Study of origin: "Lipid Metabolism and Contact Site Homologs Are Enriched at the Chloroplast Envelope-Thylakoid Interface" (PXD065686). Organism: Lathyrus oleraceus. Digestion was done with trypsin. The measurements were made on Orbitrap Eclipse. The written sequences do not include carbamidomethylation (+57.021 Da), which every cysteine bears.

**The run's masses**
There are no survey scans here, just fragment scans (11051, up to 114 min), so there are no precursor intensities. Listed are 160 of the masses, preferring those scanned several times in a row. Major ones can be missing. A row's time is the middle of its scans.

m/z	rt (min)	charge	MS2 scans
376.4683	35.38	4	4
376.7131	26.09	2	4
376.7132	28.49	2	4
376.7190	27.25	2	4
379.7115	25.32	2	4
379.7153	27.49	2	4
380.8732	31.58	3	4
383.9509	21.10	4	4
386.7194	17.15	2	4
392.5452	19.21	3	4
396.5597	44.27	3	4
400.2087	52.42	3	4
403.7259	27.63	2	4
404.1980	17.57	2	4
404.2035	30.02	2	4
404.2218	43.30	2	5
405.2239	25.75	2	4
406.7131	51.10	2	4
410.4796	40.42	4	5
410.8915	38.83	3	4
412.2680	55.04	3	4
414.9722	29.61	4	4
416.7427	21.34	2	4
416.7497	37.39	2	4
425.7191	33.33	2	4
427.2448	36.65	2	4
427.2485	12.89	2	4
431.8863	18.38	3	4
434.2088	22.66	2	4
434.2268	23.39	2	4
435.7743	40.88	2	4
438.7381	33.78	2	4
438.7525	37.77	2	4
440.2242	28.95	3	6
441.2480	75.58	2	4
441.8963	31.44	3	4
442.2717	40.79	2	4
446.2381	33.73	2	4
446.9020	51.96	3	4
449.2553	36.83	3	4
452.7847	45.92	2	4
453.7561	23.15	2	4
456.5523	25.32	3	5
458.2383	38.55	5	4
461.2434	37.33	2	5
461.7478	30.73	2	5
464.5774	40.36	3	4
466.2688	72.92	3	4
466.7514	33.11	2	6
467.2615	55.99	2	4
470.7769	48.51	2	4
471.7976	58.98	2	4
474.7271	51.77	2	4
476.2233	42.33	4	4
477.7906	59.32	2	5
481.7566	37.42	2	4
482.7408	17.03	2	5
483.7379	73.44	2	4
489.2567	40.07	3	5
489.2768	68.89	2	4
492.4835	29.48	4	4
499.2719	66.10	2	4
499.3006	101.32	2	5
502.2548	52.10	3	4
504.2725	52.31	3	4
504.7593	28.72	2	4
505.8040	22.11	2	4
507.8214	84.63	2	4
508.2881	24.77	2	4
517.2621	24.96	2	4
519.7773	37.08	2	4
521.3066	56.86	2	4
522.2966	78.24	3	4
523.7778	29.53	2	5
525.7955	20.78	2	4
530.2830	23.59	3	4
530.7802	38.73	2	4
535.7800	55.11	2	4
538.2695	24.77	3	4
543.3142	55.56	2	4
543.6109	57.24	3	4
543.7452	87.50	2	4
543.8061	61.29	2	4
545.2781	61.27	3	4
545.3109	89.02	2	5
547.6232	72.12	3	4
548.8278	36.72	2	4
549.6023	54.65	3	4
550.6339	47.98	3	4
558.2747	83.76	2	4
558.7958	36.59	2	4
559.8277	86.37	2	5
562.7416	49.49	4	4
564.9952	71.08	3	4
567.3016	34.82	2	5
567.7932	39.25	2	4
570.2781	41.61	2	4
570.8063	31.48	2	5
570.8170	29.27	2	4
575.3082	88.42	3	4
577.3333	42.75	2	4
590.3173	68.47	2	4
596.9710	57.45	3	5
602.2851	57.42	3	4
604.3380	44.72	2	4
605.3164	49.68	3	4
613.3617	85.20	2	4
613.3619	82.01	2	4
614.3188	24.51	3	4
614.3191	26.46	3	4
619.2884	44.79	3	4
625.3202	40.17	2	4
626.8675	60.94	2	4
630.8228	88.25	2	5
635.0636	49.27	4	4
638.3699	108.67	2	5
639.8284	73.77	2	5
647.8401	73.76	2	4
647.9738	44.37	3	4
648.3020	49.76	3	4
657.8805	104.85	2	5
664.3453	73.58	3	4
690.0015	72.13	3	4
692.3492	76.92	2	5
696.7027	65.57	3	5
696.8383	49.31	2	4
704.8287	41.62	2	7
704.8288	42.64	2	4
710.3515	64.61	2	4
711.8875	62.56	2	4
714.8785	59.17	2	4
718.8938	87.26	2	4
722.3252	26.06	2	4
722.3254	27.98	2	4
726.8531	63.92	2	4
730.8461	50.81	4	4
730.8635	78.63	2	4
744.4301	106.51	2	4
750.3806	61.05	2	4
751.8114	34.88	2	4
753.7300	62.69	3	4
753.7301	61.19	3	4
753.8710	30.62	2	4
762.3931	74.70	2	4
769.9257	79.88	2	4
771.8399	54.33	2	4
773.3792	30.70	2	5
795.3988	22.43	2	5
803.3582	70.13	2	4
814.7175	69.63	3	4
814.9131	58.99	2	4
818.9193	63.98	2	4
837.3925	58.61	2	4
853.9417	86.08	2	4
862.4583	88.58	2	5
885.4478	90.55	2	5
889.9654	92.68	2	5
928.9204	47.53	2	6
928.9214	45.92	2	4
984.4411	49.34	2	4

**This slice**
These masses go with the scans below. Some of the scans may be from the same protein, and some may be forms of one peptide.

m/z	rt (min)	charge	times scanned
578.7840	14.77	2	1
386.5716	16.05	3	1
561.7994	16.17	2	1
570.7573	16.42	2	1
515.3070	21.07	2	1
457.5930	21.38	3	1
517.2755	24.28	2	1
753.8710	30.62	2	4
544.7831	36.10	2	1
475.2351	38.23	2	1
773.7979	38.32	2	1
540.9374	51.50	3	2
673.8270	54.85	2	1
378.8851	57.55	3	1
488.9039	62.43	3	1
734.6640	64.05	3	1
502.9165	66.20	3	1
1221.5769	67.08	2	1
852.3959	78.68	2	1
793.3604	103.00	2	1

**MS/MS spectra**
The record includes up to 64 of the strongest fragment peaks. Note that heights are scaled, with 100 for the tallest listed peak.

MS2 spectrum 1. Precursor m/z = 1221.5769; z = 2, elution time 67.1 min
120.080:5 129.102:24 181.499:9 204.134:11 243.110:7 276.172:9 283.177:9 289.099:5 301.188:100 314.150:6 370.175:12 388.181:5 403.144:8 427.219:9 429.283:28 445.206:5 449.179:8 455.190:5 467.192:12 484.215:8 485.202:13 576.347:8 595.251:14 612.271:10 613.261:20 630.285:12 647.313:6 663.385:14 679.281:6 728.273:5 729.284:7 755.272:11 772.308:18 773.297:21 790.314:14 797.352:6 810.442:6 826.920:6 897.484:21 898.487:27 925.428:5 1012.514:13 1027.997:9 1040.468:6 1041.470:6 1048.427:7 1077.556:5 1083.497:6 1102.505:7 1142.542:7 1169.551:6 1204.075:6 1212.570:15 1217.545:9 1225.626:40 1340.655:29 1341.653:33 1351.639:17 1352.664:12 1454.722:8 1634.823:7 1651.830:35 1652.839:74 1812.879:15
Hits: none found

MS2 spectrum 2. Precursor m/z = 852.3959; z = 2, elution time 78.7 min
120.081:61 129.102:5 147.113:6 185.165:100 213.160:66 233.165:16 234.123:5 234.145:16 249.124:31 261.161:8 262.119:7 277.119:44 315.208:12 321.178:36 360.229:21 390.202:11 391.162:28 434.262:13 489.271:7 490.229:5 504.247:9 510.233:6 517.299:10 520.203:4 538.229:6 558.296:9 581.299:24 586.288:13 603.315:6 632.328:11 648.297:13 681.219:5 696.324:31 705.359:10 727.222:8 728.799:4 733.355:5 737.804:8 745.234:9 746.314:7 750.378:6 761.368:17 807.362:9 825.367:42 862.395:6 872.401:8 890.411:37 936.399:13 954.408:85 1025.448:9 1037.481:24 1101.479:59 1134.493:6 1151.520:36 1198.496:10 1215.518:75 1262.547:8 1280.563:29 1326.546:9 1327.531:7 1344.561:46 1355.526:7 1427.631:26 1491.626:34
Hits:
* VLFENFEEDM[Oxidation]LSSK (prob. 99%)
Identified fragments: 120.081: immonium F, 129.102: y1-H2O, 147.113: y1, 185.165: a2, 213.160: b2, 233.165: internal-LF-CO, 234.123: internal-NF-CO, 234.145: y2, 249.124: internal-FE-CO, 261.161: internal-LF, 262.119: internal-NF, 277.119: internal-FE, 321.178: y3, 360.229: b3, 390.202: internal-LFE, 391.162: internal-FEN, 434.262: y4, 489.271: b4, 504.247: internal-LFEN, 517.299: y5-CH4SO, 520.203: internal-ENFE, 538.229: internal-FENF, 581.299: y5, 586.288: b5-NH3, 603.315: b5, 632.328: y6-CH4SO, 696.324: y6, 733.355: b6-NH3, 737.804: y12-NH3(2+), 746.314: y12(2+), 750.378: b6, 761.368: y7-CH4SO, 807.362: y7-H2O, 825.367: y7, 862.395: b7-NH3, 890.411: y8-CH4SO, 936.399: y8-H2O, 954.408: y8, 1037.481: y9-CH4SO, 1101.479: y9, 1151.520: y10-CH4SO, 1198.496: y10-NH3, 1215.518: y10, 1280.563: y11-CH4SO, 1326.546: y11-H2O, 1327.531: y11-NH3, 1344.561: y11, 1427.631: y12-CH4SO, 1491.626: y12

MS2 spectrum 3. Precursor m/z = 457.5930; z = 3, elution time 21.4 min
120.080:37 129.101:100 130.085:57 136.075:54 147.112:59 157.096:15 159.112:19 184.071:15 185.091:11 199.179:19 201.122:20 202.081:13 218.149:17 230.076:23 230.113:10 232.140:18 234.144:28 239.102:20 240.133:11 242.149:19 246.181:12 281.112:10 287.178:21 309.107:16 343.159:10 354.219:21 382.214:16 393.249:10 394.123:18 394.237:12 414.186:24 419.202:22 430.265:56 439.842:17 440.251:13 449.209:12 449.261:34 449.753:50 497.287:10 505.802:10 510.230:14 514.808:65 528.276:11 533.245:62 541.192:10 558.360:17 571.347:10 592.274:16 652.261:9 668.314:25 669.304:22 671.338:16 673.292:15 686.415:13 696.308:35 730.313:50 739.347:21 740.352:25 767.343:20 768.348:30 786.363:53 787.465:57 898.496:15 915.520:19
Hits:
* NDLIQTQKPVSK (prob. 99%)
Identified fragments: 129.101: y1-H2O, 130.085: y1-NH3, 147.112: y1, 202.081: a2, 230.076: b2, 234.144: y2, 343.159: b3, 394.237: y7(2+), 430.265: y4, 449.261: y8-H2O(2+), 449.753: y8-NH3(2+), 505.802: y9-H2O(2+), 514.808: y9(2+), 558.360: y5, 571.347: y10(2+), 668.314: b6-NH3, 686.415: y6, 787.465: y7, 898.496: y8-NH3, 915.520: y8
Likely also present: RFDNYAK (2+, m/z 457.23): 218.149: y2, 419.202: b3, 533.245: b4, 696.308: b5, 767.343: b6

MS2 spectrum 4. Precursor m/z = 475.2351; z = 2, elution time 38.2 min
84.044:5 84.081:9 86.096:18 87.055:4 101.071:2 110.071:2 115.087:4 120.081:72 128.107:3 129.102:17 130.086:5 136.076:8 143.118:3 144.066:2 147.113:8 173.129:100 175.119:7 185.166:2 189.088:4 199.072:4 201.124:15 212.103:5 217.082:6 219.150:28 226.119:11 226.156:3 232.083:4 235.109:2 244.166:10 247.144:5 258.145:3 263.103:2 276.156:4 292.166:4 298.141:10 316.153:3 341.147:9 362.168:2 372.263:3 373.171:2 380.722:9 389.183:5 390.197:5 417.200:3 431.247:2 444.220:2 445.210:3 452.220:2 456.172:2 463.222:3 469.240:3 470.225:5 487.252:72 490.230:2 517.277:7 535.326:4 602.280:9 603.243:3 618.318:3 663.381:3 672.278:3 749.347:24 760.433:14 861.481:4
Hits:
* SLFDPNEK (prob. 99%)
Identified fragments: 84.044: immonium E-H2O, 84.081: immonium K-NH3, 86.096: immonium L/I, 87.055: immonium N, 120.081: immonium F, 129.102: y1-H2O, 130.086: y1-NH3, 147.113: y1, 173.129: a2, 201.124: b2, 212.103: internal-PN, 235.109: internal-FD-CO, 258.145: y2-H2O, 263.103: internal-FD, 276.156: y2, 341.147: internal-PNE, 373.171: y3-NH3, 390.197: y3, 445.210: b4-H2O, 456.172: internal-DPNE, 463.222: b4, 469.240: y4-H2O, 470.225: y4-NH3, 487.252: y4, 602.280: y5, 749.347: y6
Likely also present: FVDTVTPQYKPK (3+, m/z 474.93): 244.166: y2, 247.144: b2, 372.263: y3, 535.326: y4, 663.381: y5, 760.433: y6, 861.481: y7

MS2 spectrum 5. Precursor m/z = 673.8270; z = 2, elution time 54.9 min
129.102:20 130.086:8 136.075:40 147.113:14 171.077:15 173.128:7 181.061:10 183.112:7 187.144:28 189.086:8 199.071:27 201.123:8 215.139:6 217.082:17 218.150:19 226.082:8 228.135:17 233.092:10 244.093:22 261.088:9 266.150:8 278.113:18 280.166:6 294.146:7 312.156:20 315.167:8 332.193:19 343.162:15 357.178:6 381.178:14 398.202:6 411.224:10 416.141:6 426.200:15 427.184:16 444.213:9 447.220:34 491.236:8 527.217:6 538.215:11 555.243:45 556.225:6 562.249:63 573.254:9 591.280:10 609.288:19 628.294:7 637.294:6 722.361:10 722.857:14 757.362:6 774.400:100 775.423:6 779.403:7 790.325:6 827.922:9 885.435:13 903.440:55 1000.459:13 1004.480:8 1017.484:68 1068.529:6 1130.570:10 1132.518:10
Hits:
* ESLNEVLDDNAK (prob. 99%)
Identified fragments: 129.102: y1-H2O, 130.086: y1-NH3, 147.113: y1, 189.086: a2, 199.071: b2-H2O, 201.123: y2-NH3, 217.082: b2, 218.150: y2, 226.082: internal-NE-H2O, 228.135: internal-LN, 244.093: internal-NE, 312.156: b3-H2O, 315.167: y3-NH3, 332.193: y3, 343.162: internal-NEV, 357.178: internal-LNE, 416.141: internal-DDNA, 426.200: b4-H2O, 427.184: b4-NH3, 444.213: b4, 447.220: y4, 555.243: b5-H2O, 556.225: b5-NH3, 562.249: y5, 573.254: b5, 774.400: y7, 885.435: y8-H2O, 903.440: y8, 1000.459: y9-NH3, 1017.484: y9, 1130.570: y10

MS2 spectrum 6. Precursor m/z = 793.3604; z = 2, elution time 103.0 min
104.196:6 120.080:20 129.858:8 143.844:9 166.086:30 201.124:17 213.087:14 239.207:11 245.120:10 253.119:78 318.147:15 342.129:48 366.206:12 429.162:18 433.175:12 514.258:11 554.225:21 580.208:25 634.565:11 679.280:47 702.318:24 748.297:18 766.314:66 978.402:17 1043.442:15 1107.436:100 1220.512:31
Hits:
* M[Oxidation]AVDM[Oxidation]VSPDEILSF (prob. 99%)
Identified fragments: 120.080: immonium F, 166.086: y1, 201.124: internal-LS, 213.087: internal-PD, 253.119: y2, 318.147: b3, 342.129: internal-PDE, 366.206: y3, 429.162: internal-SPDE, 433.175: b4, 580.208: b5, 679.280: b6, 702.318: b7-CH4SO, 748.297: b7-H2O, 766.314: b7, 978.402: b9, 1043.442: b10-CH4SO, 1107.436: b10, 1220.512: b11

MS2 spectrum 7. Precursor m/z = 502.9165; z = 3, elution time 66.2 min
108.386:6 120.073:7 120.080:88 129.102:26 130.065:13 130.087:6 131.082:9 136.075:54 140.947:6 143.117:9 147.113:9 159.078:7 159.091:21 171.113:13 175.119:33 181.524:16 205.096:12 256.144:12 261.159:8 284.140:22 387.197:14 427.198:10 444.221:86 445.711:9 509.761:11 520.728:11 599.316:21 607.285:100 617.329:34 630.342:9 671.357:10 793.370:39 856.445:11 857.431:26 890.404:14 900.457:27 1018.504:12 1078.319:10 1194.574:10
Hits:
* KVASSGSPWYGPDR (prob. 90%)
Identified fragments: 131.082: internal-AS-CO, 136.075: immonium Y, 143.117: internal-VA-CO, 159.078: internal-AS, 159.091: immonium W, 171.113: internal-VA, 175.119: y1, 256.144: internal-PW-CO, 284.140: internal-PW, 387.197: y3, 427.198: y4-NH3, 444.221: y4, 445.711: y7(2+), 599.316: b7-H2O, 607.285: y5, 617.329: b7, 793.370: y6, 890.404: y7, 900.457: b9

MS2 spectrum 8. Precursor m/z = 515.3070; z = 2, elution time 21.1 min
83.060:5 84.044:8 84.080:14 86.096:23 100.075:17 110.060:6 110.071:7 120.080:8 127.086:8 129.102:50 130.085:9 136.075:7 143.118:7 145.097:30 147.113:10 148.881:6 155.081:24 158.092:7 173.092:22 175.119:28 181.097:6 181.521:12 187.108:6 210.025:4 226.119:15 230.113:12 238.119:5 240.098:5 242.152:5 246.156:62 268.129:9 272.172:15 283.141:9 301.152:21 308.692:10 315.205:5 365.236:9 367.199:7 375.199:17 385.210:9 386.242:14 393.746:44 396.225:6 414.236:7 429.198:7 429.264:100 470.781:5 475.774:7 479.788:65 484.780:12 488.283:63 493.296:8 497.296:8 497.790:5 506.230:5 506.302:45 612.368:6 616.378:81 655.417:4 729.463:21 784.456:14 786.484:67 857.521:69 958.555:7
Hits:
* ATAGLKLEAR (prob. 99%)
Identified fragments: 84.044: immonium E-H2O, 84.080: immonium K-NH3, 86.096: immonium L/I, 145.097: a2, 155.081: b2-H2O, 158.092: y1-NH3, 173.092: b2, 175.119: y1, 226.119: b3-H2O, 230.113: internal-TAG, 242.152: internal-AGL, 246.156: y2, 283.141: b4-H2O, 301.152: b4, 308.692: y5(2+), 365.236: y6(2+), 375.199: y3, 386.242: a5, 393.746: y7(2+), 396.225: b5-H2O, 414.236: b5, 429.264: y8(2+), 470.781: y9-H2O(2+), 479.788: y9(2+), 488.283: y4, 506.302: precursor-H2O(2+), 616.378: y5, 655.417: b7, 729.463: y6, 784.456: b8, 786.484: y7, 857.521: y8

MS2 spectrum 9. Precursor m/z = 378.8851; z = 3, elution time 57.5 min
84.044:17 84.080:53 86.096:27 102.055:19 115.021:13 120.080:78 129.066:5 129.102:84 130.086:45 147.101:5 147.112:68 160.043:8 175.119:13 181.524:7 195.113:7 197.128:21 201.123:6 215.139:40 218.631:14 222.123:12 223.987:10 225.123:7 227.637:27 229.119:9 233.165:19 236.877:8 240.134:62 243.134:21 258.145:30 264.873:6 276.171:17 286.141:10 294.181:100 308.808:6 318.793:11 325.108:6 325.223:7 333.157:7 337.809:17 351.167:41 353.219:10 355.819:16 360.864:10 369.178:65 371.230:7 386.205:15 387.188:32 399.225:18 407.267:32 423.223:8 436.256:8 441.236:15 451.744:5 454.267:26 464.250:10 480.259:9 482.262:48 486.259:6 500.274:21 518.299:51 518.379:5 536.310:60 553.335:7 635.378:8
Hits:
* EKEIVELFK (prob. 99%)
Identified fragments: 84.044: immonium E-H2O, 84.080: immonium K-NH3, 86.096: immonium L/I, 102.055: a1, 120.080: immonium F, 129.102: y1-H2O, 130.086: y1-NH3, 147.112: y1, 201.123: internal-VE-CO, 215.139: internal-EI-CO, 225.123: internal-EI-H2O, 229.119: internal-VE, 240.134: b2-H2O, 243.134: internal-EI, 258.145: b2, 276.171: y2-H2O, 294.181: y2, 353.219: internal-KEI-H2O, 369.178: b3-H2O, 371.230: internal-KEI, 387.188: b3, 407.267: y3, 482.262: b4-H2O, 486.259: b8-NH3(2+), 500.274: b4, 518.299: y4-H2O, 536.310: y4, 635.378: y5

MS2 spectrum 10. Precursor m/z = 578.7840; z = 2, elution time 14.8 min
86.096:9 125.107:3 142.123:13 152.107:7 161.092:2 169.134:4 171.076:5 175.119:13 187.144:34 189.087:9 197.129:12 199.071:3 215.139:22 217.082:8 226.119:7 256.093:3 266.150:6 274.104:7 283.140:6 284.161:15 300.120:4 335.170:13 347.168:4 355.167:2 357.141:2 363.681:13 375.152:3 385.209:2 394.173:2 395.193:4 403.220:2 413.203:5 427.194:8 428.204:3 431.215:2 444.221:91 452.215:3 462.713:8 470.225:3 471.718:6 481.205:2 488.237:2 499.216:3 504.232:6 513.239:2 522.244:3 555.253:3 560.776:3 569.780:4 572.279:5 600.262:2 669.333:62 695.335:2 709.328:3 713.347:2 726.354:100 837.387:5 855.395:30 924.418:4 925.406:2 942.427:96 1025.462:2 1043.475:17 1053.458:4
Hits:
* LTSEGPQPGDR (prob. 99%)
Identified fragments: 86.096: immonium L/I, 161.092: internal-TS-CO, 171.076: internal-TS-H2O, 175.119: y1, 187.144: a2, 189.087: internal-TS, 197.129: b2-H2O, 199.071: internal-SE-H2O, 215.139: b2, 217.082: internal-SE, 226.119: internal-PQ, 256.093: internal-SEG-H2O, 274.104: internal-SEG, 283.140: internal-GPQ, 284.161: b3-H2O, 335.170: y6(2+), 347.168: y3, 355.167: y7-NH3(2+), 363.681: y7(2+), 375.152: internal-TSEG, 403.220: a4, 413.203: b4-H2O, 427.194: y4-NH3, 428.204: y8(2+), 431.215: b4, 444.221: y4, 462.713: y9-H2O(2+), 470.225: b5-H2O, 471.718: y9(2+), 488.237: b5, 513.239: y10-H2O(2+), 522.244: y10(2+), 555.253: y5-NH3, 569.780: precursor-H2O(2+), 572.279: y5, 669.333: y6, 695.335: b7-H2O, 709.328: y7-NH3, 713.347: b7, 726.354: y7, 837.387: y8-H2O, 855.395: y8, 924.418: y9-H2O, 925.406: y9-NH3, 942.427: y9, 1025.462: y10-H2O, 1043.475: y10

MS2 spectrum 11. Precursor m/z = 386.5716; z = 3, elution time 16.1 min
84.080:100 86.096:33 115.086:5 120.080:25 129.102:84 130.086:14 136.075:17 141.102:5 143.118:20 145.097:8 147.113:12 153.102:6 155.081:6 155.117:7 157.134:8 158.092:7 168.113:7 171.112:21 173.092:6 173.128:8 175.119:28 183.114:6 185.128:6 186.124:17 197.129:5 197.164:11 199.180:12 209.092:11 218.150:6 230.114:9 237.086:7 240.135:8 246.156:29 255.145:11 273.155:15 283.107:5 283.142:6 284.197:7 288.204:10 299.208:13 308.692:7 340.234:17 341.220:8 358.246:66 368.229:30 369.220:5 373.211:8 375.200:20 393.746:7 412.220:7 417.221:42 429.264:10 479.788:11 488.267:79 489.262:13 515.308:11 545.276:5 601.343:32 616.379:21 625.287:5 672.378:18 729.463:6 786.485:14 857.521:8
Against scan 8, this peptide measures about 128.09 Da heavier. The peaks in common include scan 8's y5, y5(2+), y6, y7, y7(2+), y8, y8(2+) and y9(2+).
Hits:
* KATAGLKLEAR (prob. 99%)
Identified fragments: 84.080: immonium K-NH3, 86.096: immonium L/I, 158.092: y1-NH3, 175.119: y1, 183.114: b2-NH3, 230.114: internal-TAG, 246.156: y2, 299.208: internal-GLK, 308.692: y5(2+), 375.200: y3, 393.746: y7(2+), 412.220: b5-NH3, 429.264: y8(2+), 479.788: y9(2+), 515.308: y10(2+), 616.379: y5, 729.463: y6, 786.485: y7, 857.521: y8

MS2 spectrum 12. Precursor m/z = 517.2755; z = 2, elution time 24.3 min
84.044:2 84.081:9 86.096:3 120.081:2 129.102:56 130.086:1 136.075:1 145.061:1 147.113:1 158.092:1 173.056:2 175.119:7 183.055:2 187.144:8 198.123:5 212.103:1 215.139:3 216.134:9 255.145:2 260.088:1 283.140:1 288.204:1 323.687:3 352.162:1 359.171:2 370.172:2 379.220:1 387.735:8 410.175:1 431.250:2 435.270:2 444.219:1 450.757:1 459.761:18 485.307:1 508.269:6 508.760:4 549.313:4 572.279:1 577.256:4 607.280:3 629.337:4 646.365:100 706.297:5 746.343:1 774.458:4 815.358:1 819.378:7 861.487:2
Hits:
* DGSKPNFLR (prob. 99%)
Identified fragments: 84.081: immonium K-NH3, 86.096: immonium L/I, 120.081: immonium F, 145.061: a2, 158.092: y1-NH3, 173.056: b2, 175.119: y1, 198.123: internal-SK-H2O, 212.103: internal-PN, 216.134: internal-SK, 260.088: b3, 288.204: y2, 323.687: y5(2+), 359.171: internal-PNF, 370.172: b4-H2O, 379.220: y6-NH3(2+), 387.735: y6(2+), 431.250: y7(2+), 435.270: y3, 450.757: y8-H2O(2+), 459.761: y8(2+), 508.269: precursor-H2O(2+), 508.760: precursor-NH3(2+), 549.313: y4, 629.337: y5-NH3, 646.365: y5, 746.343: b7, 774.458: y6, 861.487: y7

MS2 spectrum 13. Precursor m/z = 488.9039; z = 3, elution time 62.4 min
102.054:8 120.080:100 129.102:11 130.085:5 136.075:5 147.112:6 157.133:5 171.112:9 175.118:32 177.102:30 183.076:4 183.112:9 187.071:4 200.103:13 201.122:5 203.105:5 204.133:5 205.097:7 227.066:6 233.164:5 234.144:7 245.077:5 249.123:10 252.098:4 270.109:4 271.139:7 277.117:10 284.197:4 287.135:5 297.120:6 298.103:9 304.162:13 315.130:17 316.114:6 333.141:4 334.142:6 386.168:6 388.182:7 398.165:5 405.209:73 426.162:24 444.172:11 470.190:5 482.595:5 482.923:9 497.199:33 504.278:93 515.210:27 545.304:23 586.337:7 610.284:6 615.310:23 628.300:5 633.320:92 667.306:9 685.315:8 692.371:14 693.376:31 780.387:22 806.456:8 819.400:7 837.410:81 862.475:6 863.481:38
Hits:
* EDAQALGFEVTER (prob. 99%)
Identified fragments: 102.054: a1, 120.080: immonium F, 171.112: internal-LG, 175.118: y1, 177.102: internal-GF-CO, 183.112: internal-VT-H2O, 187.071: internal-DA, 200.103: internal-AQ, 201.122: internal-VT, 203.105: y3(2+), 205.097: internal-GF, 227.066: b2-H2O, 245.077: b2, 249.123: internal-FE-CO, 271.139: internal-AQA, 277.117: internal-FE, 287.135: y2-NH3, 298.103: b3-H2O, 304.162: y2, 315.130: internal-DAQ, 316.114: b3, 334.142: internal-GFE, 386.168: internal-DAQA, 388.182: y3-NH3, 405.209: y3, 426.162: b4-H2O, 444.172: b4, 497.199: b5-H2O, 504.278: y4, 515.210: b5, 610.284: b6-H2O, 615.310: y5-H2O, 633.320: y5, 667.306: b7-H2O, 685.315: b7, 780.387: y6, 819.400: y7-H2O, 837.410: y7

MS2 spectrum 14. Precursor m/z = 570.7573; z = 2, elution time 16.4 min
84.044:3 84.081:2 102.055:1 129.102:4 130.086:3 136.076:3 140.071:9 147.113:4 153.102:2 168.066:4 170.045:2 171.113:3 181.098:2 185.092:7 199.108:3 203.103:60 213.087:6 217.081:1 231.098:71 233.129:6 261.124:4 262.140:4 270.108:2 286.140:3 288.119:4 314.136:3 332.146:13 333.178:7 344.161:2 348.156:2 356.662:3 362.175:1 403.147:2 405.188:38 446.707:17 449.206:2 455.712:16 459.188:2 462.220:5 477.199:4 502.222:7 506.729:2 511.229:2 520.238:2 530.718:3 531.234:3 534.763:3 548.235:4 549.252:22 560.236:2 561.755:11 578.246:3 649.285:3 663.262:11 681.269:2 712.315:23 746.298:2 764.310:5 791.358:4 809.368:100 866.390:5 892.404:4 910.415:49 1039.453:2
Hits:
* TETPYSEADK (prob. 99%)
Identified fragments: 84.044: immonium E-H2O, 84.081: immonium K-NH3, 102.055: immonium E, 129.102: y1-H2O, 130.086: y1-NH3, 136.076: immonium Y, 147.113: y1, 171.113: internal-TP-CO, 181.098: internal-TP-H2O, 199.108: internal-TP, 203.103: a2, 213.087: b2-H2O, 217.081: internal-SE, 231.098: b2, 233.129: internal-PY-CO, 261.124: internal-PY, 262.140: y2, 270.108: internal-SEA-H2O, 288.119: internal-SEA, 314.136: b3-H2O, 332.146: b3, 333.178: y3, 348.156: internal-PYS, 356.662: y6(2+), 403.147: internal-SEAD, 405.188: y7(2+), 446.707: y8-H2O(2+), 449.206: internal-TPYS, 455.712: y8(2+), 462.220: y4, 477.199: internal-PYSE, 511.229: y9-H2O(2+), 520.238: y9(2+), 548.235: internal-PYSEA, 549.252: y5, 561.755: precursor-H2O(2+), 663.262: internal-PYSEAD, 712.315: y6, 791.358: y7-H2O, 809.368: y7, 892.404: y8-H2O, 910.415: y8, 1039.453: y9

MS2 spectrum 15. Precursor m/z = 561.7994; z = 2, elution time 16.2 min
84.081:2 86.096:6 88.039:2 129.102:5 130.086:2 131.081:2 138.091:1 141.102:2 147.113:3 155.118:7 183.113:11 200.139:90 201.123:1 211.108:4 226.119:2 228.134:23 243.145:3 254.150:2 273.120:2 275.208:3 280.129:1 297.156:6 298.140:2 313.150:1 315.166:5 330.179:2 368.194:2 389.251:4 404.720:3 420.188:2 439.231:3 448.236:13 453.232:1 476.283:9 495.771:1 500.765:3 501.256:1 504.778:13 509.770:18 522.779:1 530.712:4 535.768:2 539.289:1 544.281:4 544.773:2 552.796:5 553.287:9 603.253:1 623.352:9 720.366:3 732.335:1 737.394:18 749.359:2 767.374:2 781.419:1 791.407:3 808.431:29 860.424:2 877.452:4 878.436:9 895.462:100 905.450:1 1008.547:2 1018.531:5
Hits:
* NLSANFSNKK (prob. 99%)
Identified fragments: 84.081: immonium K-NH3, 86.096: immonium L/I, 129.102: y1-H2O, 130.086: y1-NH3, 147.113: y1, 183.113: internal-LS-H2O, 200.139: a2, 201.123: internal-LS, 211.108: b2-NH3, 228.134: b2, 243.145: internal-NK, 273.120: internal-SAN, 275.208: y2, 297.156: b3-H2O, 298.140: b3-NH3, 315.166: b3, 330.179: internal-SNK, 368.194: b4-H2O, 389.251: y3, 404.720: y7(2+), 420.188: internal-SANF, 439.231: y8-H2O(2+), 448.236: y8(2+), 476.283: y4, 495.771: y9-H2O(2+), 504.778: y9(2+), 552.796: precursor-H2O(2+), 553.287: precursor-NH3(2+), 623.352: y5, 720.366: y6-NH3, 737.394: y6, 791.407: y7-NH3, 808.431: y7, 877.452: y8-H2O, 878.436: y8-NH3, 895.462: y8, 1008.547: y9

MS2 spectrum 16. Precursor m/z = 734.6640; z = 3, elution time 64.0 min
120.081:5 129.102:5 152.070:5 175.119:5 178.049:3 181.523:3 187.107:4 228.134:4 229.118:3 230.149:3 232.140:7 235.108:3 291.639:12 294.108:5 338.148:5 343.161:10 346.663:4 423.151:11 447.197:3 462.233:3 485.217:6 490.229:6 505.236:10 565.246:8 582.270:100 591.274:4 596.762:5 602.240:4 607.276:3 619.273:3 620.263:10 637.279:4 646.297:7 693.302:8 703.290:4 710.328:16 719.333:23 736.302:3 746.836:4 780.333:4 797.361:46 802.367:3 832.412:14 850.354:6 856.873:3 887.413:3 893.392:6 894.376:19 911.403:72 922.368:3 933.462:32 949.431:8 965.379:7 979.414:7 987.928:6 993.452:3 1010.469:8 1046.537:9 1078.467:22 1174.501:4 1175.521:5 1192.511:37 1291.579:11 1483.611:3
Hits: none found

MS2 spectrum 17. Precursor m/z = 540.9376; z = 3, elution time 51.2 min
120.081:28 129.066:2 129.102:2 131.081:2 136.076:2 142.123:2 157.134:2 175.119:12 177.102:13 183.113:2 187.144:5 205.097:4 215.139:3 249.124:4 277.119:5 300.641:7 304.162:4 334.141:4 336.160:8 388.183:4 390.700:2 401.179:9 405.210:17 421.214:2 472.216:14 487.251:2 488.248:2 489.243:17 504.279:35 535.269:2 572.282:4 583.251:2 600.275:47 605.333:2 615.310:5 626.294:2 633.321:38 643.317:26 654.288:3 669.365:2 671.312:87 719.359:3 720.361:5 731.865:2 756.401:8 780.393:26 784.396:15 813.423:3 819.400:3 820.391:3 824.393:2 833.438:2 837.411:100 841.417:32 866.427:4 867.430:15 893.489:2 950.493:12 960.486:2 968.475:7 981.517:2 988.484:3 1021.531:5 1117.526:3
Compared with scan 13, the neutral mass is about 156.10 Da heavier. Shared peaks include scan 13's y1, y2, y3, y4, y5, y6 and y7. Shifted by that mass: scan 13's b2 to 401.179 (b3 here), b3 to 472.216 (b4 here), b4 to 600.275 (b5 here), b5 to 671.312 (b6 here), b7 to 841.417 (b8 here).
Hits:
* REDAQALGFEVTER (prob. 99%)
Identified fragments: 120.081: immonium F, 175.119: y1, 177.102: internal-GF-CO, 205.097: internal-GF, 249.124: internal-FE-CO, 277.119: internal-FE, 300.641: b5(2+), 304.162: y2, 334.141: internal-GFE, 336.160: b6(2+), 388.183: y3-NH3, 390.700: y6(2+), 401.179: b3, 405.210: y3, 421.214: b8(2+), 472.216: b4, 487.251: y4-NH3, 504.279: y4, 572.282: a5, 583.251: b5-NH3, 600.275: b5, 615.310: y5-H2O, 633.321: y5, 643.317: a6, 654.288: b6-NH3, 671.312: b6, 756.401: a7, 780.393: y6, 784.396: b7, 813.423: a8, 819.400: y7-H2O, 820.391: y7-NH3, 824.393: b8-NH3, 837.411: y7, 841.417: b8, 950.493: y8, 960.486: a9, 988.484: b9, 1021.531: y9, 1117.526: b10

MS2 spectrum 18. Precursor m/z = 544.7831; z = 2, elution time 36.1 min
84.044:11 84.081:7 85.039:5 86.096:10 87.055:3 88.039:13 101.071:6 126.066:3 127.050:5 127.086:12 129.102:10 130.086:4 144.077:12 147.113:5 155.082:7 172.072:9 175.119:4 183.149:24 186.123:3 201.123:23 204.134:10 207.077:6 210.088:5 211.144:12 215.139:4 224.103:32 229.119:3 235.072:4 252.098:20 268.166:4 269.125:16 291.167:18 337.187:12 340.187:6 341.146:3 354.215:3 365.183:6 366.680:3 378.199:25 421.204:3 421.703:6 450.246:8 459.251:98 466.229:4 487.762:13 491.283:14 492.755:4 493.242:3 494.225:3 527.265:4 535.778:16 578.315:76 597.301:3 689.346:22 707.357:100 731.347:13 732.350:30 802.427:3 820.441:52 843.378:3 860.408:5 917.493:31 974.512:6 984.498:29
Hits:
* NGPLESLSSGK (prob. 99%)
Identified fragments: 84.044: immonium E-H2O, 84.081: immonium K-NH3, 86.096: immonium L/I, 87.055: a1, 127.086: internal-GP-CO, 129.102: y1-H2O, 130.086: y1-NH3, 144.077: a2, 147.113: y1, 155.082: internal-GP, 172.072: b2, 183.149: internal-PL-CO, 186.123: y2-H2O, 201.123: internal-SL, 204.134: y2, 211.144: internal-PL, 252.098: b3-NH3, 268.166: internal-GPL, 269.125: b3, 291.167: y3, 340.187: internal-PLE, 365.183: b4-NH3, 378.199: y4, 450.246: y9-H2O(2+), 459.251: y9(2+), 487.762: y10(2+), 491.283: y5, 493.242: b5-H2O, 494.225: b5-NH3, 535.778: precursor-H2O(2+), 578.315: y6, 689.346: y7-H2O, 707.357: y7, 802.427: y8-H2O, 820.441: y8, 917.493: y9, 974.512: y10

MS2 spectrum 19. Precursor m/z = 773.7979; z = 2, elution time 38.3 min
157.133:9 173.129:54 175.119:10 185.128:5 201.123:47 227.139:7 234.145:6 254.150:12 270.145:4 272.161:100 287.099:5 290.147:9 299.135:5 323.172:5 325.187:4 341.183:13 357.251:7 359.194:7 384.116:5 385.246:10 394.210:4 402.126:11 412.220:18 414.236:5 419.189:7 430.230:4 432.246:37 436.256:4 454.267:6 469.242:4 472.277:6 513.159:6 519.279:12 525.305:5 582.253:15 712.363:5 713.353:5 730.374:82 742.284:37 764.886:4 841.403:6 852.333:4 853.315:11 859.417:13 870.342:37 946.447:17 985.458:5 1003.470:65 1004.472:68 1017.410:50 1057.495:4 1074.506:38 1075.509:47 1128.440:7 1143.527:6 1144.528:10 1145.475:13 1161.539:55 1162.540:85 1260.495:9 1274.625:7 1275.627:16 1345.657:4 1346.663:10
Hits:
* DGNDQFQCYEDR (prob. 99%)
Identified fragments: 175.119: y1, 287.099: b3, 290.147: y2, 384.116: b4-H2O, 402.126: b4, 419.189: y3, 513.159: b5-NH3, 582.253: y4, 742.284: y5, 852.333: y6-H2O, 853.315: y6-NH3, 870.342: y6, 1017.410: y7, 1128.440: y8-NH3, 1145.475: y8, 1260.495: y9
Likely also present: SLALSAGSEPNSPTSK (2+, m/z 773.39): 201.123: b2, 234.145: y2, 272.161: b3, 385.246: b4, 432.246: y4, 472.277: b5, 519.279: y5, 730.374: y7, 859.417: y8, 946.447: y9, 1003.470: y10, 1074.506: y11, 1161.539: y12, 1274.625: y13, 1345.657: y14

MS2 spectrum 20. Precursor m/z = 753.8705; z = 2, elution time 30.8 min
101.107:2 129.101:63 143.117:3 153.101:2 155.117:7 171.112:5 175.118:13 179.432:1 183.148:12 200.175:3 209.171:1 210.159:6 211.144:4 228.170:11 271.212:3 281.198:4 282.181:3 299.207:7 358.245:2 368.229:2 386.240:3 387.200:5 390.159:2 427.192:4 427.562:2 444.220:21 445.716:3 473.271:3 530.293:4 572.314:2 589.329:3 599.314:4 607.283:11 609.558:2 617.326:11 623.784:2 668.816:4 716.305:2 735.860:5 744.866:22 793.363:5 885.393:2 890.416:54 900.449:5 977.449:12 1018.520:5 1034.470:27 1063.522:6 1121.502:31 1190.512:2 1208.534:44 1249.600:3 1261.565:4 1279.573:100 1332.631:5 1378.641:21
The same neutral mass as scan 7, in a different charge state, but 35 min earlier. Recurring here: that scan's b9, y1, y3, y4, y5, y6, y7 and y7(2+).
Hits:
* KVASSGSPWYGPDR (prob. 99%)
Identified fragments: 101.107: a1, 143.117: internal-VA-CO, 171.112: internal-VA, 175.118: y1, 200.175: a2, 210.159: b2-H2O, 211.144: b2-NH3, 228.170: b2, 271.212: a3, 281.198: b3-H2O, 282.181: b3-NH3, 299.207: b3, 358.245: a4, 368.229: b4-H2O, 386.240: b4, 387.200: y3, 427.192: y4-NH3, 444.220: y4, 445.716: y7(2+), 473.271: b5, 530.293: b6, 589.329: a7, 599.314: b7-H2O, 607.283: y5, 617.326: b7, 716.305: internal-PWYGPD, 744.866: precursor-H2O(2+), 793.363: y6, 890.416: y7, 900.449: b9, 977.449: y8, 1034.470: y9, 1063.522: b10, 1121.502: y10, 1208.534: y11, 1261.565: y12-H2O, 1279.573: y12, 1332.631: b13, 1378.641: y13

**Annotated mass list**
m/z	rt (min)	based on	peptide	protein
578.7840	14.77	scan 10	LTSEGPQPGDR	ALBINO3-like protein 1 (A0A9D4WQV0)
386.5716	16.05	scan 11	KATAGLKLEAR	Photosystem I reaction center subunit psaK, chloroplastic (A0A9D5A3M0)
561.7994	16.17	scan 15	NLSANFSNKK	AT1G65230-like protein (A0A9D4XWK2)
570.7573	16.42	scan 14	TETPYSEADK	AT1G65230-like protein (A0A9D4XWK2)
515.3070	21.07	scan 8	ATAGLKLEAR	Photosystem I reaction center subunit psaK, chloroplastic (A0A9D5A3M0)
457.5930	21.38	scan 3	NDLIQTQKPVSK	ALBINO3-like protein 1 (A0A9D4WQV0)
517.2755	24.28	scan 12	DGSKPNFLR	TIC55
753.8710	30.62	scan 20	KVASSGSPWYGPDR	AB80 (or a close relative)
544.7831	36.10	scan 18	NGPLESLSSGK	Rho termination factor-like N-terminal domain-containing protein (A0A9D5A4I8)
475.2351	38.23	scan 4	SLFDPNEK	Uncharacterized protein (A0A9D4WG32)
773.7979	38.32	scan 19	DGNDQFQCYEDR	TIC55
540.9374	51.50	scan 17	REDAQALGFEVTER	TIC55
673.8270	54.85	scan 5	ESLNEVLDDNAK	Uncharacterized protein (A0A9D4WG32)
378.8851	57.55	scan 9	EKEIVELFK	Rho termination factor-like N-terminal domain-containing protein (A0A9D5A4I8)
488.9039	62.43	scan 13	EDAQALGFEVTER	TIC55
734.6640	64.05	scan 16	unknown	-
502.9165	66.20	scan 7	KVASSGSPWYGPDR	AB80 (or a close relative)
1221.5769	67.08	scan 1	unknown	-
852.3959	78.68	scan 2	VLFENFEEDM[Oxidation]LSSK	Rho termination factor-like N-terminal domain-containing protein (A0A9D5A4I8)
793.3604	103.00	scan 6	M[Oxidation]AVDM[Oxidation]VSPDEILSF	Uncharacterized protein (A0A9D4W4R7)

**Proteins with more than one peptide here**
- Scans 2, 9 and 18: 3 peptides of Rho termination factor-like N-terminal domain-containing protein (KIW84_061499, A0A9D5A4I8). These scans cover residues 95-119 and 130-138 of its 374 residues.
- Scans 3 and 10: 2 peptides of ALBINO3-like protein 1 (KIW84_052808, A0A9D4WQV0). These scans cover residues 364-375 and 390-400 of its 531 residues.
- Scans 4 and 5: 2 peptides of Uncharacterized protein (KIW84_065625, A0A9D4WG32). These scans cover residues 92-99 and 123-134 of its 207 residues.
- Scans 8 and 11: 2 peptides of Photosystem I reaction center subunit psaK, chloroplastic (KIW84_061056, A0A9D5A3M0). These scans cover residues 79-89 of its 130 residues.
- Scans 12, 13, 17 and 19: 4 peptides of Protein TIC 55, chloroplastic (TIC55, O49931). These scans cover residues 132-143, 271-284 and 298-306 of its 553 residues.
- Scans 14 and 15: 2 peptides of AT1G65230-like protein (KIW84_033412, A0A9D4XWK2). These scans cover residues 97-106 and 279-288 of its 336 residues.